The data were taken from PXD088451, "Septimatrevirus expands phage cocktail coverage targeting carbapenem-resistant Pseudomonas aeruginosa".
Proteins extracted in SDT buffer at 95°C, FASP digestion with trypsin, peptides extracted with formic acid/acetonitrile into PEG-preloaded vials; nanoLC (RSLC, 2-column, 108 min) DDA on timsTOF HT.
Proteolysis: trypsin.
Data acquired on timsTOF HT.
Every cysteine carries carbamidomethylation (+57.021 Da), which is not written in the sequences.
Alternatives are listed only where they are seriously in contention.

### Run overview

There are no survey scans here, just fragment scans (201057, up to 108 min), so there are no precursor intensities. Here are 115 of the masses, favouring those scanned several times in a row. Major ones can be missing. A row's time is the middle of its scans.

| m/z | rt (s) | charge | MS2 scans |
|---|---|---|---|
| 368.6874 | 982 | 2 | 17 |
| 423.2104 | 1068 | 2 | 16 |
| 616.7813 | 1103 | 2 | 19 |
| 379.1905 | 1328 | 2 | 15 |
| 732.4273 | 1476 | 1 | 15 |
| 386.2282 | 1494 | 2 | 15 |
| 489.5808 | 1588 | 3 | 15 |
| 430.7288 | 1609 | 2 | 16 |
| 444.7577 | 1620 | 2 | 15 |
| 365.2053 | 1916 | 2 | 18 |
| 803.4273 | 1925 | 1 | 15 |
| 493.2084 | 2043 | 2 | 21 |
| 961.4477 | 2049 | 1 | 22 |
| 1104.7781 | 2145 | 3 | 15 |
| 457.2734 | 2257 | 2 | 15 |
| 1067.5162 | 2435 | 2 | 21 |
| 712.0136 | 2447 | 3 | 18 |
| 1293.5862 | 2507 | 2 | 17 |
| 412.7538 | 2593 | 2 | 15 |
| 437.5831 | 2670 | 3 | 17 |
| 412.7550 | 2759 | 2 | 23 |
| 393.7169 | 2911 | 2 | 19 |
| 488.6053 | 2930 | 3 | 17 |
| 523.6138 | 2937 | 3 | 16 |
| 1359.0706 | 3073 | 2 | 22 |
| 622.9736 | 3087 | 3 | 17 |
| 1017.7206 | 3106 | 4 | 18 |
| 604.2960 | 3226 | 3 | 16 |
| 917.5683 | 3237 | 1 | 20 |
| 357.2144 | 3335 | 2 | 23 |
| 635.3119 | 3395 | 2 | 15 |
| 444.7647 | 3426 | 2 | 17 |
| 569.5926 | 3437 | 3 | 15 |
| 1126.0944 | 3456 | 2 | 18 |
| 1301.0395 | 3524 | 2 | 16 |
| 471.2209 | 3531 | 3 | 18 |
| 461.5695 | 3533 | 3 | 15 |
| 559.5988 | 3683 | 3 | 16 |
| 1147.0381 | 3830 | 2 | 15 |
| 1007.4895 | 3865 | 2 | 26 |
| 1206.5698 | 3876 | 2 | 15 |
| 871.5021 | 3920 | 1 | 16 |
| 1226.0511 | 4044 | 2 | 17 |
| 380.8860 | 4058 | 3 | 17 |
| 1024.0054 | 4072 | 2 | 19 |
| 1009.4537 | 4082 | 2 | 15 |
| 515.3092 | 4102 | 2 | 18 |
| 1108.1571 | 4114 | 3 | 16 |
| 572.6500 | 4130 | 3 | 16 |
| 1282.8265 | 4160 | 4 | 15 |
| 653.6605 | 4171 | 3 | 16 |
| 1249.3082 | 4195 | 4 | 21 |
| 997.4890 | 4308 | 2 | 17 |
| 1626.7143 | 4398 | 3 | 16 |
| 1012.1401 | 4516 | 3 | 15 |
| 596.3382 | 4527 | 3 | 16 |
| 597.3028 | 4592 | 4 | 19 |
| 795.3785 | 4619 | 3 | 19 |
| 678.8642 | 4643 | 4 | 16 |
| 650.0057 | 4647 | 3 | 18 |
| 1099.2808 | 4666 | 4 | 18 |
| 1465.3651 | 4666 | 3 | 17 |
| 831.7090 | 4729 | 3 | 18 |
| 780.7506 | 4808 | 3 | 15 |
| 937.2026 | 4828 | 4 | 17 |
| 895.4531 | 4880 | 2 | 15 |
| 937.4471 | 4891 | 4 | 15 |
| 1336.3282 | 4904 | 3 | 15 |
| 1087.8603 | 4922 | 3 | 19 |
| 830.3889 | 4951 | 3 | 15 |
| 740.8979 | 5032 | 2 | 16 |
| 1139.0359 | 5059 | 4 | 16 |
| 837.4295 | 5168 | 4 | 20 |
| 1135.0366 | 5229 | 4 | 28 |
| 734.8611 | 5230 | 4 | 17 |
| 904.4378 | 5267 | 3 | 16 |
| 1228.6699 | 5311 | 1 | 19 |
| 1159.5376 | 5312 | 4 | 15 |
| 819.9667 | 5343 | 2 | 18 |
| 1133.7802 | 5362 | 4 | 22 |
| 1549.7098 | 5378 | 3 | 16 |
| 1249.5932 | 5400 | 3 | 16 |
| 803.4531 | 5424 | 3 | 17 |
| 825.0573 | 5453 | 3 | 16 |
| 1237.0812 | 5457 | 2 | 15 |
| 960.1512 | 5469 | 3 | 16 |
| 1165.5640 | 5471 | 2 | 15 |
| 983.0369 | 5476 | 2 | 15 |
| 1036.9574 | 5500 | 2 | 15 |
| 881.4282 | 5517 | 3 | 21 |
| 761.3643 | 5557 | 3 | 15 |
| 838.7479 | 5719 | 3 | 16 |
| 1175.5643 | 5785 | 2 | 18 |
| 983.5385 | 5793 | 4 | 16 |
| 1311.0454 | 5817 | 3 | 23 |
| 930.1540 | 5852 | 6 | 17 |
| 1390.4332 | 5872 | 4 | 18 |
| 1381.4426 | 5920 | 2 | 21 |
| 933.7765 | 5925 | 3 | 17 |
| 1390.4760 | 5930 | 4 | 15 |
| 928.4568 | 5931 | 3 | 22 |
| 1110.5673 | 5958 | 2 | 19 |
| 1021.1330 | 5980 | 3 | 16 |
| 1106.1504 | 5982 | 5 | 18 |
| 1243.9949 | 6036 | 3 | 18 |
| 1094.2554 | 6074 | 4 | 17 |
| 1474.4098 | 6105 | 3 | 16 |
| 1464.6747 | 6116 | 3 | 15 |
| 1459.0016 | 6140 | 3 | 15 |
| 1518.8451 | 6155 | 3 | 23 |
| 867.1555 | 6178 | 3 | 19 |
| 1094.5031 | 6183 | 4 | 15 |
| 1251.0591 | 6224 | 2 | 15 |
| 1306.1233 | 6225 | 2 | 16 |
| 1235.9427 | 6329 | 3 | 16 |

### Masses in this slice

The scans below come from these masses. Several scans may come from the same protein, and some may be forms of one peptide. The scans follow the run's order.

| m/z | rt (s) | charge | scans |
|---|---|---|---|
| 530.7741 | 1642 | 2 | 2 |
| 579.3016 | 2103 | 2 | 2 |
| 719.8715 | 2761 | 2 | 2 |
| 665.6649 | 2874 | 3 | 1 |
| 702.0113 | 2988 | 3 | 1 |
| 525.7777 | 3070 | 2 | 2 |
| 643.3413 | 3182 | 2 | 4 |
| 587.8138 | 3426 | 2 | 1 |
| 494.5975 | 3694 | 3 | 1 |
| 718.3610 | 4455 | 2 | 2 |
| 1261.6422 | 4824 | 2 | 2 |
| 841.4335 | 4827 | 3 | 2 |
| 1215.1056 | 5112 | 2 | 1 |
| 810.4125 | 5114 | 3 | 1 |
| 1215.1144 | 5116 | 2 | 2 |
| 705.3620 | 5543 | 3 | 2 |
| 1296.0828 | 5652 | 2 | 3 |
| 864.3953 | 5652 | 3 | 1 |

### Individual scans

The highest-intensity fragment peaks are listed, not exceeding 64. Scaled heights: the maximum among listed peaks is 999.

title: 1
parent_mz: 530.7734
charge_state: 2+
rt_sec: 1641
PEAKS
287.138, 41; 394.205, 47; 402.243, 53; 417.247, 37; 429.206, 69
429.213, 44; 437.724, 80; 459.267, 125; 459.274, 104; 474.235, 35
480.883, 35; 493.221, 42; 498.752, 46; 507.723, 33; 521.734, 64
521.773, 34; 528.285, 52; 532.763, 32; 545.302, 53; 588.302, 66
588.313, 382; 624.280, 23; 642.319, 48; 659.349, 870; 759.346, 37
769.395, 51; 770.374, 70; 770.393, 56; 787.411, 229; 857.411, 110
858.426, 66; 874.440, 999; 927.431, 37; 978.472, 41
Annotation: [(287.138, "internal SQA"), (394.205, "y7^2"), (402.243, "y3"), (429.206, "y8-17^2"), (437.724, "y8^2"), (459.267, "y4"), (521.773, "prec-18^2"), (588.313, "y5"), (642.319, "y6-17"), (659.349, "y6"), (769.395, "y7-18"), (770.374, "y7-17"), (787.411, "y7"), (857.411, "y8-17"), (874.440, "y8")]
ID: SVSQAEGNIR, 0.99

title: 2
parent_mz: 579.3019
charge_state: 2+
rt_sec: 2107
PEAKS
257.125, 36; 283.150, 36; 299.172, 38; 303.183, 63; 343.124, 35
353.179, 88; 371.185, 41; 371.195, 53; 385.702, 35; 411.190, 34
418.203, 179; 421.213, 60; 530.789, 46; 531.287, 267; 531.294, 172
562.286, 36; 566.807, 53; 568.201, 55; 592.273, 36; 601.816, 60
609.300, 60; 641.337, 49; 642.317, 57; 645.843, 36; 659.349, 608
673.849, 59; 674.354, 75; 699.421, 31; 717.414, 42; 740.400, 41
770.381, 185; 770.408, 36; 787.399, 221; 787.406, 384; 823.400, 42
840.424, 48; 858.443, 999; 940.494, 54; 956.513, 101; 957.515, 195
Annotation: [(257.125, "internal QQ"), (299.172, "internal VAQ"), (303.183, "y2"), (353.179, "b4-18"), (371.195, "b4"), (418.203, "y3"), (421.213, "y7-17^2"), (531.287, "y4"), (609.300, "b6-18"), (641.337, "y5-18"), (642.317, "y5-17"), (659.349, "y5"), (740.400, "b7"), (770.381, "y6-17"), (787.406, "y6"), (840.424, "y7-18"), (858.443, "y7"), (940.494, "y8-17"), (957.515, "y8")]
ID: EAVAQQLDQR, 0.99

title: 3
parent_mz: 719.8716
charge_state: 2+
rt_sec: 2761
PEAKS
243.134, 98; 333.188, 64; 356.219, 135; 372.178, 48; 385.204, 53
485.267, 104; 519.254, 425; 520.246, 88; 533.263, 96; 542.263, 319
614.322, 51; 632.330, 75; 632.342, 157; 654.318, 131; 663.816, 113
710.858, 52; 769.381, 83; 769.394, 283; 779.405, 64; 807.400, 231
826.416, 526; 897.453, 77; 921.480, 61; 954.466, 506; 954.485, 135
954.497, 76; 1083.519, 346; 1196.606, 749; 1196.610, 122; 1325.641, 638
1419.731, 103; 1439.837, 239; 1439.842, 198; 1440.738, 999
Annotation: [(243.134, "b2"), (333.188, "y3"), (356.219, "b3"), (372.178, "internal ELE"), (385.204, "y7^2"), (485.267, "b4"), (519.254, "y5"), (533.263, "y11-18^2"), (542.263, "y11^2"), (614.322, "y6-18"), (632.342, "y6"), (654.318, "y13-18^2"), (710.858, "prec-18^2"), (769.394, "y7"), (779.405, "a8"), (807.400, "b8"), (826.416, "y8"), (897.453, "y9"), (954.485, "y10"), (1083.519, "y11"), (1196.606, "y12"), (1325.641, "y13")]
ID: IELEGAGHLGESAR, 0.99

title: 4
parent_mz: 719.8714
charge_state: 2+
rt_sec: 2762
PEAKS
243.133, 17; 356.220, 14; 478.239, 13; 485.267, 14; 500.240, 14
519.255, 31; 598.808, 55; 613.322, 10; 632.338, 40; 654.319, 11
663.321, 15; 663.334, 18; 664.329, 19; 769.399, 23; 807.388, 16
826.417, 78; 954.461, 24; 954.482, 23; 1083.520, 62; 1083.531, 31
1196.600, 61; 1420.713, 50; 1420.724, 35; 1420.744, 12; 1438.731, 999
Same precursor as scan 3 and at about the same time. Recurring here: that scan's b8, y5, y6, y7, y8, y10, y11 and y12.
Annotation: [(243.133, "b2"), (356.220, "b3"), (485.267, "b4"), (519.255, "y5"), (598.808, "y12^2"), (613.322, "b6"), (632.338, "y6"), (654.319, "y13-18^2"), (663.321, "y13^2"), (769.399, "y7"), (807.388, "b8"), (826.417, "y8"), (954.482, "y10"), (1083.520, "y11"), (1196.600, "y12"), (1438.731, "prec")]
ID: IELEGAGHLGESAR, 0.99

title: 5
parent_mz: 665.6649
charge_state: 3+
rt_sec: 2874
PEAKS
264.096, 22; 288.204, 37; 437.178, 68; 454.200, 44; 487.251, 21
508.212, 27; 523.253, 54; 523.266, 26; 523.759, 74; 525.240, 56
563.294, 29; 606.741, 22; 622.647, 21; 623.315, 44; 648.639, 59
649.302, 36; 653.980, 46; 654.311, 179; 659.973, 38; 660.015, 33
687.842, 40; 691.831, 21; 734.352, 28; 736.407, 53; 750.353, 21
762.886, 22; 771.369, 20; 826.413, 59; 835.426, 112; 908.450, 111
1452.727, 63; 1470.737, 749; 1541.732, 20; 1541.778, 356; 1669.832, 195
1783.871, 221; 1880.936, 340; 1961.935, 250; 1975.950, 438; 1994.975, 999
Annotation: [(288.204, "y2"), (437.178, "b4-17"), (454.200, "b4"), (508.212, "b5-17"), (523.253, "y9^2"), (525.240, "b5"), (563.294, "internal PQSIH"), (623.315, "y11^2"), (736.407, "y6"), (750.353, "b7"), (762.886, "y14-17^2"), (826.413, "y15-18^2"), (835.426, "y15^2"), (908.450, "y8"), (1452.727, "y13-18"), (1470.737, "y13"), (1541.778, "y14"), (1669.832, "y15"), (1783.871, "y16"), (1880.936, "y17"), (1994.975, "prec")]
ID: NPNQAPQSIHGDGYVELR, 0.99

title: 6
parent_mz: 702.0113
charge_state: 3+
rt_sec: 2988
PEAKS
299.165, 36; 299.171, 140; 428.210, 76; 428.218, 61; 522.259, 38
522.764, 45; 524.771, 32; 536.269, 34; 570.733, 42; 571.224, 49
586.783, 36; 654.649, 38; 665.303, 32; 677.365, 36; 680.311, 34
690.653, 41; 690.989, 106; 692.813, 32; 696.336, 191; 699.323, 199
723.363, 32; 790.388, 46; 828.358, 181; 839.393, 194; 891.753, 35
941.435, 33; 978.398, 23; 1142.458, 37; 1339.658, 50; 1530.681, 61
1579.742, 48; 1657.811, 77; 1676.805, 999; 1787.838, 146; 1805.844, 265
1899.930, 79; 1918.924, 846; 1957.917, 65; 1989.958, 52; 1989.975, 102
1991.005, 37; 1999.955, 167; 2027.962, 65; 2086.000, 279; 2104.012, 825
Annotation: [(299.171, "b3"), (428.210, "b4"), (522.764, "b10-18^2"), (665.303, "y11^2"), (696.336, "prec-17^3"), (699.323, "y5"), (790.388, "y13^2"), (828.358, "y6"), (941.435, "y7"), (1579.742, "y13"), (1676.805, "y14"), (1787.838, "y15-18"), (1805.844, "y15"), (1918.924, "y16"), (1957.917, "b17"), (1989.975, "y17"), (2104.012, "prec")]
ID: NALEPHISAETLEYHHDK, 0.99

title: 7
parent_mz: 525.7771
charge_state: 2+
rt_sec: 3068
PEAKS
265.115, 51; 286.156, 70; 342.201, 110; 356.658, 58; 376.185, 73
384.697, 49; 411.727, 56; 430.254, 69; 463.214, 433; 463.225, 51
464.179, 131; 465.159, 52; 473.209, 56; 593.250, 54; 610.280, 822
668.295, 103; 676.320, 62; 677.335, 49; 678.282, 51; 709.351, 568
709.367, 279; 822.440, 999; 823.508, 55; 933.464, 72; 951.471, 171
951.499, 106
Annotation: [(342.201, "b3"), (376.185, "y3"), (411.727, "y7^2"), (463.214, "y4"), (464.179, "internal FSND"), (593.250, "y5-17"), (610.280, "y5"), (709.351, "y6"), (822.440, "y7"), (933.464, "y8-18"), (951.471, "y8")]
ID: VEIVFSNDK, 0.99

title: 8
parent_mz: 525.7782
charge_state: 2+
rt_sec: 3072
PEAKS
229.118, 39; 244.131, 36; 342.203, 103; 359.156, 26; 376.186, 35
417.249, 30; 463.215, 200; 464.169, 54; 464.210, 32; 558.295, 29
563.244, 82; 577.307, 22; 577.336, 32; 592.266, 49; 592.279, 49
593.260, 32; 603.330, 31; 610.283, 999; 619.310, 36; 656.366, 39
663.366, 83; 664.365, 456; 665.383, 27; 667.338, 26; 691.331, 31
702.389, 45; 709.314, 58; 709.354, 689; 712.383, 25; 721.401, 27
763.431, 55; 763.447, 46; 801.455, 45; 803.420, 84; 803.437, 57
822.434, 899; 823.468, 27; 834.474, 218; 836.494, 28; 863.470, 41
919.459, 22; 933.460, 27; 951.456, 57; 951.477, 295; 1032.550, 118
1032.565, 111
The same precursor as scan 7 and at about the same time. The peaks in common include that scan's b3, y3, y4, y5, y6, y7 and y8.
Annotation: [(229.118, "b2"), (244.131, "y2-18"), (342.203, "b3"), (359.156, "y3-17"), (376.186, "y3"), (463.215, "y4"), (593.260, "y5-17"), (610.283, "y5"), (709.354, "y6"), (822.434, "y7"), (933.460, "y8-18"), (951.477, "y8")]
ID: VEIVFSNDK, 0.99

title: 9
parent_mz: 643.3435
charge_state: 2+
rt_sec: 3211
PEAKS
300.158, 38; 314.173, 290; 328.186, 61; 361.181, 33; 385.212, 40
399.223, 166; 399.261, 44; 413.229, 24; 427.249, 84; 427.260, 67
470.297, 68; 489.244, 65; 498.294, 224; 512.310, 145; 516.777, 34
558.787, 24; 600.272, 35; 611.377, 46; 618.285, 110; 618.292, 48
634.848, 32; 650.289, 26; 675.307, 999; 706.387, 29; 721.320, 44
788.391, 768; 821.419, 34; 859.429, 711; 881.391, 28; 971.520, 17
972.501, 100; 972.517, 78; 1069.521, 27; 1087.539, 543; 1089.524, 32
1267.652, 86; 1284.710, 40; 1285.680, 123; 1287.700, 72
Annotation: [(300.158, "internal DLA"), (314.173, "b3"), (328.186, "internal VDL"), (361.181, "y3"), (399.223, "internal VDLA"), (399.261, "a4"), (427.260, "b4"), (470.297, "a5"), (489.244, "y4"), (498.294, "b5"), (600.272, "y5-18"), (611.377, "b6"), (618.285, "y5"), (675.307, "y6"), (788.391, "y7"), (859.429, "y8"), (972.517, "y9"), (1069.521, "y10-18"), (1087.539, "y10"), (1285.680, "prec")]
ID: VVDLALGEQADR, 0.99

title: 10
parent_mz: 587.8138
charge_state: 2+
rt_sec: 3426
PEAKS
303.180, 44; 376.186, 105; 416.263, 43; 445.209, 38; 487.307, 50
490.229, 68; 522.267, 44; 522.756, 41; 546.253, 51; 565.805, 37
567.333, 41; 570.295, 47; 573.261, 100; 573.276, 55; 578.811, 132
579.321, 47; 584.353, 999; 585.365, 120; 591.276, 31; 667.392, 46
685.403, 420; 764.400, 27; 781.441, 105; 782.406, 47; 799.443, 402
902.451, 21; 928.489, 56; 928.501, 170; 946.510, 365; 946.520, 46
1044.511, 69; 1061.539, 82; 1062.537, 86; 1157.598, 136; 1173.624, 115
Annotation: [(303.180, "y2"), (376.186, "b3"), (416.263, "y3"), (487.307, "y4"), (490.229, "b4"), (522.267, "y9-18^2"), (522.756, "y9-17^2"), (567.333, "y5-17"), (573.261, "b5-18"), (578.811, "prec-18^2"), (584.353, "y5"), (591.276, "b5"), (667.392, "y6-18"), (685.403, "y6"), (781.441, "y7-18"), (782.406, "y7-17"), (799.443, "y7"), (928.501, "y8-18"), (946.510, "y8"), (1044.511, "y9-17"), (1061.539, "y9"), (1062.537, "y9 13C")]
ID: IDFNTPALQR, 0.99

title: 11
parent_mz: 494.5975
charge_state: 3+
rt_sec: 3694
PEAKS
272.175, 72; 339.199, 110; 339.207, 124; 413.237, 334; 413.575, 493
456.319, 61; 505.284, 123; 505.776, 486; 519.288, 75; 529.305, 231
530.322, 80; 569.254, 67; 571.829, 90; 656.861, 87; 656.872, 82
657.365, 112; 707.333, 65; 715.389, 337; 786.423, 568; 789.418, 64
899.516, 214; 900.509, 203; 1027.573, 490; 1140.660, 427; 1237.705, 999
Annotation: [(272.175, "y2"), (505.284, "y8-18^2"), (505.776, "y8-17^2"), (529.305, "y4"), (715.389, "y5"), (786.423, "y6"), (899.516, "y7"), (1027.573, "y8"), (1140.660, "y9"), (1237.705, "y10")]
ID: DEPLQLAWEKPR, 0.99

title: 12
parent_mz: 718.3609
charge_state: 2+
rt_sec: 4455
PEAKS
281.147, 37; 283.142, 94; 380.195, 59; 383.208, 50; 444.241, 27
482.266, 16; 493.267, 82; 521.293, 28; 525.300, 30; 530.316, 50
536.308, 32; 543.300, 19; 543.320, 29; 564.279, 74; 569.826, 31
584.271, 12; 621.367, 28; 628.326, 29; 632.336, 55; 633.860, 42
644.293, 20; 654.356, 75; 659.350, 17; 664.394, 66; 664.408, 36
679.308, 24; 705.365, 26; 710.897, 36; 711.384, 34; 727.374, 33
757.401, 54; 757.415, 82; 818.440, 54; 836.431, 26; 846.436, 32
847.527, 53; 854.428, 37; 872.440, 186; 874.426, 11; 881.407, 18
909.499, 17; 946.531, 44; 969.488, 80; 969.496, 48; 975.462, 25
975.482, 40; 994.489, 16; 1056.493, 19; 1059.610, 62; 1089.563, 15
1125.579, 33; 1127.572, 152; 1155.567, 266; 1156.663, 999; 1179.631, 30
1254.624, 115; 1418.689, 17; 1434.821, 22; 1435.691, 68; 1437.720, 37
Annotation: [(281.147, "y2"), (383.208, "internal PWV"), (444.241, "b4"), (525.300, "b5-18"), (543.320, "b5"), (564.279, "y4"), (679.308, "y5"), (757.415, "b7"), (854.428, "b8-18"), (872.440, "b8"), (969.488, "b9"), (1127.572, "a10"), (1155.567, "b10"), (1254.624, "b11")]
ID: TKVDVDVDPWVY, 0.99

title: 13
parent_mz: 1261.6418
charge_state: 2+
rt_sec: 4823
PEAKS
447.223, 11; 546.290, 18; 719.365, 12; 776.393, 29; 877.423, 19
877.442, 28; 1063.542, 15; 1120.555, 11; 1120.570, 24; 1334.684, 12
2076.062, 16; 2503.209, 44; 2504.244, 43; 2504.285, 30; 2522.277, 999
Annotation: [(447.223, "b4"), (546.290, "b5"), (719.365, "y6"), (776.393, "y7"), (877.442, "y8"), (1063.542, "y10"), (1120.555, "y11"), (1334.684, "y13"), (2076.062, "y20"), (2522.277, "prec")]
ID: ALFDVGTEQQVLTGSVTGSTDQLR, 0.90

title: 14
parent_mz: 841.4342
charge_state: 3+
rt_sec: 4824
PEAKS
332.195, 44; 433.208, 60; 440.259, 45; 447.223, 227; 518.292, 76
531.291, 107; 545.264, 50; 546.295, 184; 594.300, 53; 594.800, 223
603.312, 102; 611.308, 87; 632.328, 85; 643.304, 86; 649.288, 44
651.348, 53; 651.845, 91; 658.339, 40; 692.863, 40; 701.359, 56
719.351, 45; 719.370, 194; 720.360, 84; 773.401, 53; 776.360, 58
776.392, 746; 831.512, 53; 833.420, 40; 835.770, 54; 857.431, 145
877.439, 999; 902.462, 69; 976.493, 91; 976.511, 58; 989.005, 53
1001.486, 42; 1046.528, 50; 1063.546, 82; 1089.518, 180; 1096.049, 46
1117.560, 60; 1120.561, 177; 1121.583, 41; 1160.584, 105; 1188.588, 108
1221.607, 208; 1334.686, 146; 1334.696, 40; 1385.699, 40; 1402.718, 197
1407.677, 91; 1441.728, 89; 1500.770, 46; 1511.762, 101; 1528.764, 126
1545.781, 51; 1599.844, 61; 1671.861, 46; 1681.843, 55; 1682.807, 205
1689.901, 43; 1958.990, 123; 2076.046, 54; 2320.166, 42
Same neutral mass as scan 13, in a different charge state and at about the same time. Recurring here: scan 13's b5, y6, y7, y8, y10, y11, y13 and y20.
Annotation: [(332.195, "b3"), (447.223, "b4"), (531.291, "y4"), (546.295, "b5"), (603.312, "b6"), (611.308, "y12^2"), (632.328, "y5"), (701.359, "y6-18"), (719.370, "y6"), (776.392, "y7"), (833.420, "b8"), (835.770, "prec-17^3"), (877.439, "y8"), (976.511, "y9"), (989.005, "y19^2"), (1046.528, "y10-17"), (1063.546, "y10"), (1089.518, "b10"), (1096.049, "y21^2"), (1120.561, "y11"), (1160.584, "y22-18^2"), (1188.588, "b11"), (1221.607, "y12"), (1334.686, "y13"), (1385.699, "b13-17"), (1402.718, "b13"), (1441.728, "b14-18"), (1528.764, "b15-18"), (1671.861, "y16-18"), (1689.901, "y16"), (1958.990, "y19-18"), (2076.046, "y20"), (2320.166, "y22-18")]
ID: ALFDVGTEQQVLTGSVTGSTDQLR, 0.99

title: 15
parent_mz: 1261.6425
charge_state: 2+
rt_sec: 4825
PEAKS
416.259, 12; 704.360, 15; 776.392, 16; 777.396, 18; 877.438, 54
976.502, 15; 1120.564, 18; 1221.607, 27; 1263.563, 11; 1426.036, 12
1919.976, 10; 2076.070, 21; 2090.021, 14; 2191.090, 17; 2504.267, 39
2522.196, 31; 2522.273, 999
Same precursor as scan 13 and at about the same time. Recurring here: that scan's y7, y8, y11 and y20.
Annotation: [(416.259, "y3"), (704.360, "b7"), (776.392, "y7"), (877.438, "y8"), (976.502, "y9"), (1120.564, "y11"), (1221.607, "y12"), (1919.976, "y18"), (2076.070, "y20"), (2090.021, "b21-17"), (2191.090, "y21"), (2522.273, "prec")]
ID: ALFDVGTEQQVLTGSVTGSTDQLR, 0.90

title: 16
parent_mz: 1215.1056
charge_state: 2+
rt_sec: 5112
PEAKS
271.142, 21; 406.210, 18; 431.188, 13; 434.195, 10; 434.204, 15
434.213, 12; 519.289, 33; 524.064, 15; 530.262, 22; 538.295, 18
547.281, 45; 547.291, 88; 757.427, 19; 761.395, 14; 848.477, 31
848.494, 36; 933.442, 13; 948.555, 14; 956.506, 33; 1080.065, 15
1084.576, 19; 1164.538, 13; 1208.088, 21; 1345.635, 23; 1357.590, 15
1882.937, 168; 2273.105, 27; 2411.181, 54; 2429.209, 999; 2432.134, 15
Annotation: [(271.142, "b3"), (406.210, "a4"), (434.204, "b4"), (530.262, "b5-17"), (538.295, "internal PLAQQ"), (547.291, "b5"), (757.427, "b7"), (761.395, "y6"), (933.442, "y8"), (956.506, "b9"), (1084.576, "b10"), (1345.635, "y12"), (1882.937, "y17"), (2273.105, "y20"), (2429.209, "prec")]
ID: GVNYIPLAQQPLSDGDWSAELR, 0.90

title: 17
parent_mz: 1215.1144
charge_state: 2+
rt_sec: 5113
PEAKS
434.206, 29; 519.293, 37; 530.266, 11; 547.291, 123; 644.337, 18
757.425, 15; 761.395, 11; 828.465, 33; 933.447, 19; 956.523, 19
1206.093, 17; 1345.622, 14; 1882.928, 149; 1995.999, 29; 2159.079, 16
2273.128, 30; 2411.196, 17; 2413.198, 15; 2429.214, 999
Same precursor as scan 16 and at about the same time. Recurring here: scan 16's b5, b7, b9, y6, y8, y12, y17 and y20.
Annotation: [(434.206, "b4"), (519.293, "a5"), (530.266, "b5-17"), (547.291, "b5"), (644.337, "b6"), (757.425, "b7"), (761.395, "y6"), (828.465, "b8"), (933.447, "y8"), (956.523, "b9"), (1206.093, "prec-18^2"), (1345.622, "y12"), (1882.928, "y17"), (1995.999, "y18"), (2159.079, "y19"), (2273.128, "y20"), (2429.214, "prec")]
ID: GVNYIPLAQQPLSDGDWSAELR, 0.99

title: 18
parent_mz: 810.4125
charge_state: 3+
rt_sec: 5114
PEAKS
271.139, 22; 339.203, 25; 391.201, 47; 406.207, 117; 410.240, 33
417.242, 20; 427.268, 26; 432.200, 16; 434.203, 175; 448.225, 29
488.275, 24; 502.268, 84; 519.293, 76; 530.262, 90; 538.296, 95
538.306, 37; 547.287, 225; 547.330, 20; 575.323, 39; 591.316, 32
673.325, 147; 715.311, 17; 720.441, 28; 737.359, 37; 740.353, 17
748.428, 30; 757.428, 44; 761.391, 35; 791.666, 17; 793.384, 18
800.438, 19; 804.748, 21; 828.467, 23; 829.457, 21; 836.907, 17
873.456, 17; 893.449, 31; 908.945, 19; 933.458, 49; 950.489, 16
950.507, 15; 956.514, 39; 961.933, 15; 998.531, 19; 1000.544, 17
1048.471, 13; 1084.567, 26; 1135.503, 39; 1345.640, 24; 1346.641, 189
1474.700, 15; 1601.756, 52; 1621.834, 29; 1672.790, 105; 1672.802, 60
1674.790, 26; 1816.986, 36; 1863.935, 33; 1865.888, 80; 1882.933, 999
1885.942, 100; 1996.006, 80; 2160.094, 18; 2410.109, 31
Same neutral mass as scan 17, in a different charge state and at about the same time. Shared peaks include that scan's b7, b8, b9, y6, y8, y12, y17 and y18.
Annotation: [(271.139, "b3"), (339.203, "internal QPL"), (391.201, "internal NYI"), (406.207, "a4"), (410.240, "internal PLAQ"), (417.242, "y3"), (434.203, "b4"), (488.275, "y4"), (519.293, "a5"), (530.262, "b5-17"), (538.296, "internal PLAQQ"), (547.287, "b5"), (575.323, "y5"), (673.325, "y12^2"), (737.359, "y13^2"), (757.428, "b7"), (761.391, "y6"), (804.748, "prec-17^3"), (828.467, "b8"), (836.907, "y15^2"), (893.449, "y16^2"), (933.458, "y8"), (956.514, "b9"), (1048.471, "y9"), (1084.567, "b10"), (1135.503, "y10"), (1345.640, "y12"), (1601.756, "y14"), (1672.790, "y15"), (1865.888, "y17-17"), (1882.933, "y17"), (1996.006, "y18")]
ID: GVNYIPLAQQPLSDGDWSAELR, 0.99

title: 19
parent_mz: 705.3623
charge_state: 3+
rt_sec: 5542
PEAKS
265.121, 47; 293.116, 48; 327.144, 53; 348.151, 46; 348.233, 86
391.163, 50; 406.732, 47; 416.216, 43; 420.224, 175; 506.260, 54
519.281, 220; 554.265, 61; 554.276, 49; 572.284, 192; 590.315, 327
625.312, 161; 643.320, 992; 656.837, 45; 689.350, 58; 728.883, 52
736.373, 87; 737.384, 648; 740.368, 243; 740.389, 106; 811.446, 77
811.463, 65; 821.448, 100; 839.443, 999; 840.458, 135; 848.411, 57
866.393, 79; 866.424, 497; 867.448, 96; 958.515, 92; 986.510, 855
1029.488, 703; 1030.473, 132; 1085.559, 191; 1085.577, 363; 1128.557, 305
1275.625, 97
Annotation: [(391.163, "internal FAGD"), (420.224, "b8^2"), (519.281, "y5"), (554.276, "b5-18"), (572.284, "b5"), (590.315, "y6"), (625.312, "b6-18"), (643.320, "b6"), (689.350, "b12^2"), (736.373, "y13^2"), (737.384, "y7"), (740.368, "b7"), (811.446, "a8"), (839.443, "b8"), (848.411, "y8-18"), (866.424, "y8"), (958.515, "a9"), (986.510, "b9"), (1029.488, "y9"), (1085.577, "b10"), (1128.557, "y10"), (1275.625, "y11")]
ID: HSLSFAPVFVYEFAGDSIK, 0.99

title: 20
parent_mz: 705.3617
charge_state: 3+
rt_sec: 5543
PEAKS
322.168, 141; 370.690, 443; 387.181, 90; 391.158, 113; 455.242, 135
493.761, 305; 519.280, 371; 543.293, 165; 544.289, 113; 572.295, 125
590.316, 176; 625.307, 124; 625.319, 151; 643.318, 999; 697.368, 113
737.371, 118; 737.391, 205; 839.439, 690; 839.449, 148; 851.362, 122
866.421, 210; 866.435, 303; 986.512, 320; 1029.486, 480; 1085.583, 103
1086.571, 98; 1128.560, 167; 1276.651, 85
Same precursor as scan 19 and at about the same time. Shared peaks include scan 19's b9, b10, y5, y6, y7, y8, y9 and y10.
Annotation: [(322.168, "b6^2"), (370.690, "b7^2"), (493.761, "b9^2"), (519.280, "y5"), (543.293, "b10^2"), (572.295, "y6-18"), (590.316, "y6"), (625.307, "b6-18"), (643.318, "b6"), (737.391, "y7"), (839.439, "b8"), (866.421, "y8"), (986.512, "b9"), (1029.486, "y9"), (1085.583, "b10"), (1128.560, "y10")]
ID: HSLSFAPVFVYEFAGDSIK, 0.99

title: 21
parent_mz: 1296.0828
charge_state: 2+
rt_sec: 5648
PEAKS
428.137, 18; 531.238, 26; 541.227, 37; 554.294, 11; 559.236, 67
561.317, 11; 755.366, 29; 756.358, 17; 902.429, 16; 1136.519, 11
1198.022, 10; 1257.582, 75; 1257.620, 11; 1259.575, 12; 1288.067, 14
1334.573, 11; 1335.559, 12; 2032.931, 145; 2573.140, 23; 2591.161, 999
Annotation: [(428.137, "b4-18"), (531.238, "a5"), (541.227, "b5-18"), (559.236, "b5"), (561.317, "y4"), (755.366, "b7"), (902.429, "b8"), (1257.582, "y10"), (1334.573, "b12"), (2032.931, "y17"), (2591.161, "prec")]
ID: DQDSLPVFDTSEPSFSYDSLWR, 0.60; alternatively anything else, 0.40

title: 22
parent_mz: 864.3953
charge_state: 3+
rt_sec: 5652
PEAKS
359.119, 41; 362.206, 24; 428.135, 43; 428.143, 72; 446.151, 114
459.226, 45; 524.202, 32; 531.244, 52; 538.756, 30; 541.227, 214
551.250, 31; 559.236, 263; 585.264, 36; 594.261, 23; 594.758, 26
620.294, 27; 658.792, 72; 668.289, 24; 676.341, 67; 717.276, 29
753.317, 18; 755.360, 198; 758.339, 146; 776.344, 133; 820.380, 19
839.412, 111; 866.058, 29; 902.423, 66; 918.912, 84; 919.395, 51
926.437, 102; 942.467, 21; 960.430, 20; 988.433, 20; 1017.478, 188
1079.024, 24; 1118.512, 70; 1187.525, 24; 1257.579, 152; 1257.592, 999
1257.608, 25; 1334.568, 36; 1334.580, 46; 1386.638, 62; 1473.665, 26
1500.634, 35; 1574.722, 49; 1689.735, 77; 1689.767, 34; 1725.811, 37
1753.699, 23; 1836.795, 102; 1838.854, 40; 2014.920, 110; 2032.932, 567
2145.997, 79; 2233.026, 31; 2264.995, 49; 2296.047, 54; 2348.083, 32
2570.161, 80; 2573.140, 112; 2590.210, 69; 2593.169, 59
Annotation: [(359.119, "b3"), (428.143, "b4-18"), (446.151, "b4"), (459.226, "internal PVFD"), (531.244, "a5"), (541.227, "b5-18"), (559.236, "b5"), (620.294, "y10-18^2"), (676.341, "y5"), (755.360, "b7"), (839.412, "y6"), (902.423, "b8"), (918.912, "y15^2"), (926.437, "y7"), (1118.512, "b10"), (1187.525, "b11-18"), (1257.592, "y10"), (1334.580, "b12"), (1386.638, "y11"), (1473.665, "y12"), (1500.634, "b14-18"), (1574.722, "y13"), (1689.735, "y14"), (1836.795, "y15"), (2014.920, "y17-18"), (2032.932, "y17"), (2145.997, "y18"), (2233.026, "y19"), (2348.083, "y20")]
ID: DQDSLPVFDTSEPSFSYDSLWR, 0.99

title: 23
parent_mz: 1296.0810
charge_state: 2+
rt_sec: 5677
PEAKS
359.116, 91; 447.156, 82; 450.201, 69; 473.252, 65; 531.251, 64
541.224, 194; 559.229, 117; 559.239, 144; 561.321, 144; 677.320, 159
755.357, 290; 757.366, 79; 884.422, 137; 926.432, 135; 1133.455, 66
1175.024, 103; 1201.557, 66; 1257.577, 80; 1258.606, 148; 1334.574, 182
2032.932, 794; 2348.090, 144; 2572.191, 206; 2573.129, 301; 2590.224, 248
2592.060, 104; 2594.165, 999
Same neutral mass as scan 22, in a different charge state and at about the same time. The peaks in common include that scan's b3, b5, b7, b12, y7, y10, y17 and y20.
Annotation: [(359.116, "b3"), (541.224, "b5-18"), (559.239, "b5"), (561.321, "y4"), (755.357, "b7"), (884.422, "b8-18"), (926.432, "y7"), (1257.577, "y10"), (1334.574, "b12"), (2032.932, "y17"), (2348.090, "y20")]
ID: DQDSLPVFDTSEPSFSYDSLWR, 0.90

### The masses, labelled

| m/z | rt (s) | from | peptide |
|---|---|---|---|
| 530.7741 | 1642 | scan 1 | SVSQAEGNIR |
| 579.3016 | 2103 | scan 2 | EAVAQQLDQR |
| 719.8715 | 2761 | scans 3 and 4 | IELEGAGHLGESAR |
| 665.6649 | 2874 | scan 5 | NPNQAPQSIHGDGYVELR |
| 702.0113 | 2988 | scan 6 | NALEPHISAETLEYHHDK |
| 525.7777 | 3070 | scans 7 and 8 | VEIVFSNDK |
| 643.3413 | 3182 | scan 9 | VVDLALGEQADR |
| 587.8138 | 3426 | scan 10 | IDFNTPALQR |
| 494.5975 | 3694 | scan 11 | DEPLQLAWEKPR |
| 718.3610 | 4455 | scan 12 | TKVDVDVDPWVY |
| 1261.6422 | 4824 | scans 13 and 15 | ALFDVGTEQQVLTGSVTGSTDQLR |
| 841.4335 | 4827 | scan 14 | ALFDVGTEQQVLTGSVTGSTDQLR |
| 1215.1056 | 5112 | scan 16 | GVNYIPLAQQPLSDGDWSAELR |
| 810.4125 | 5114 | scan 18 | GVNYIPLAQQPLSDGDWSAELR |
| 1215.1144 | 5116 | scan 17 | GVNYIPLAQQPLSDGDWSAELR |
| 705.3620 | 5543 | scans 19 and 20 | HSLSFAPVFVYEFAGDSIK |
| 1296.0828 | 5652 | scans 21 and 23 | DQDSLPVFDTSEPSFSYDSLWR |
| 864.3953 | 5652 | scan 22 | DQDSLPVFDTSEPSFSYDSLWR |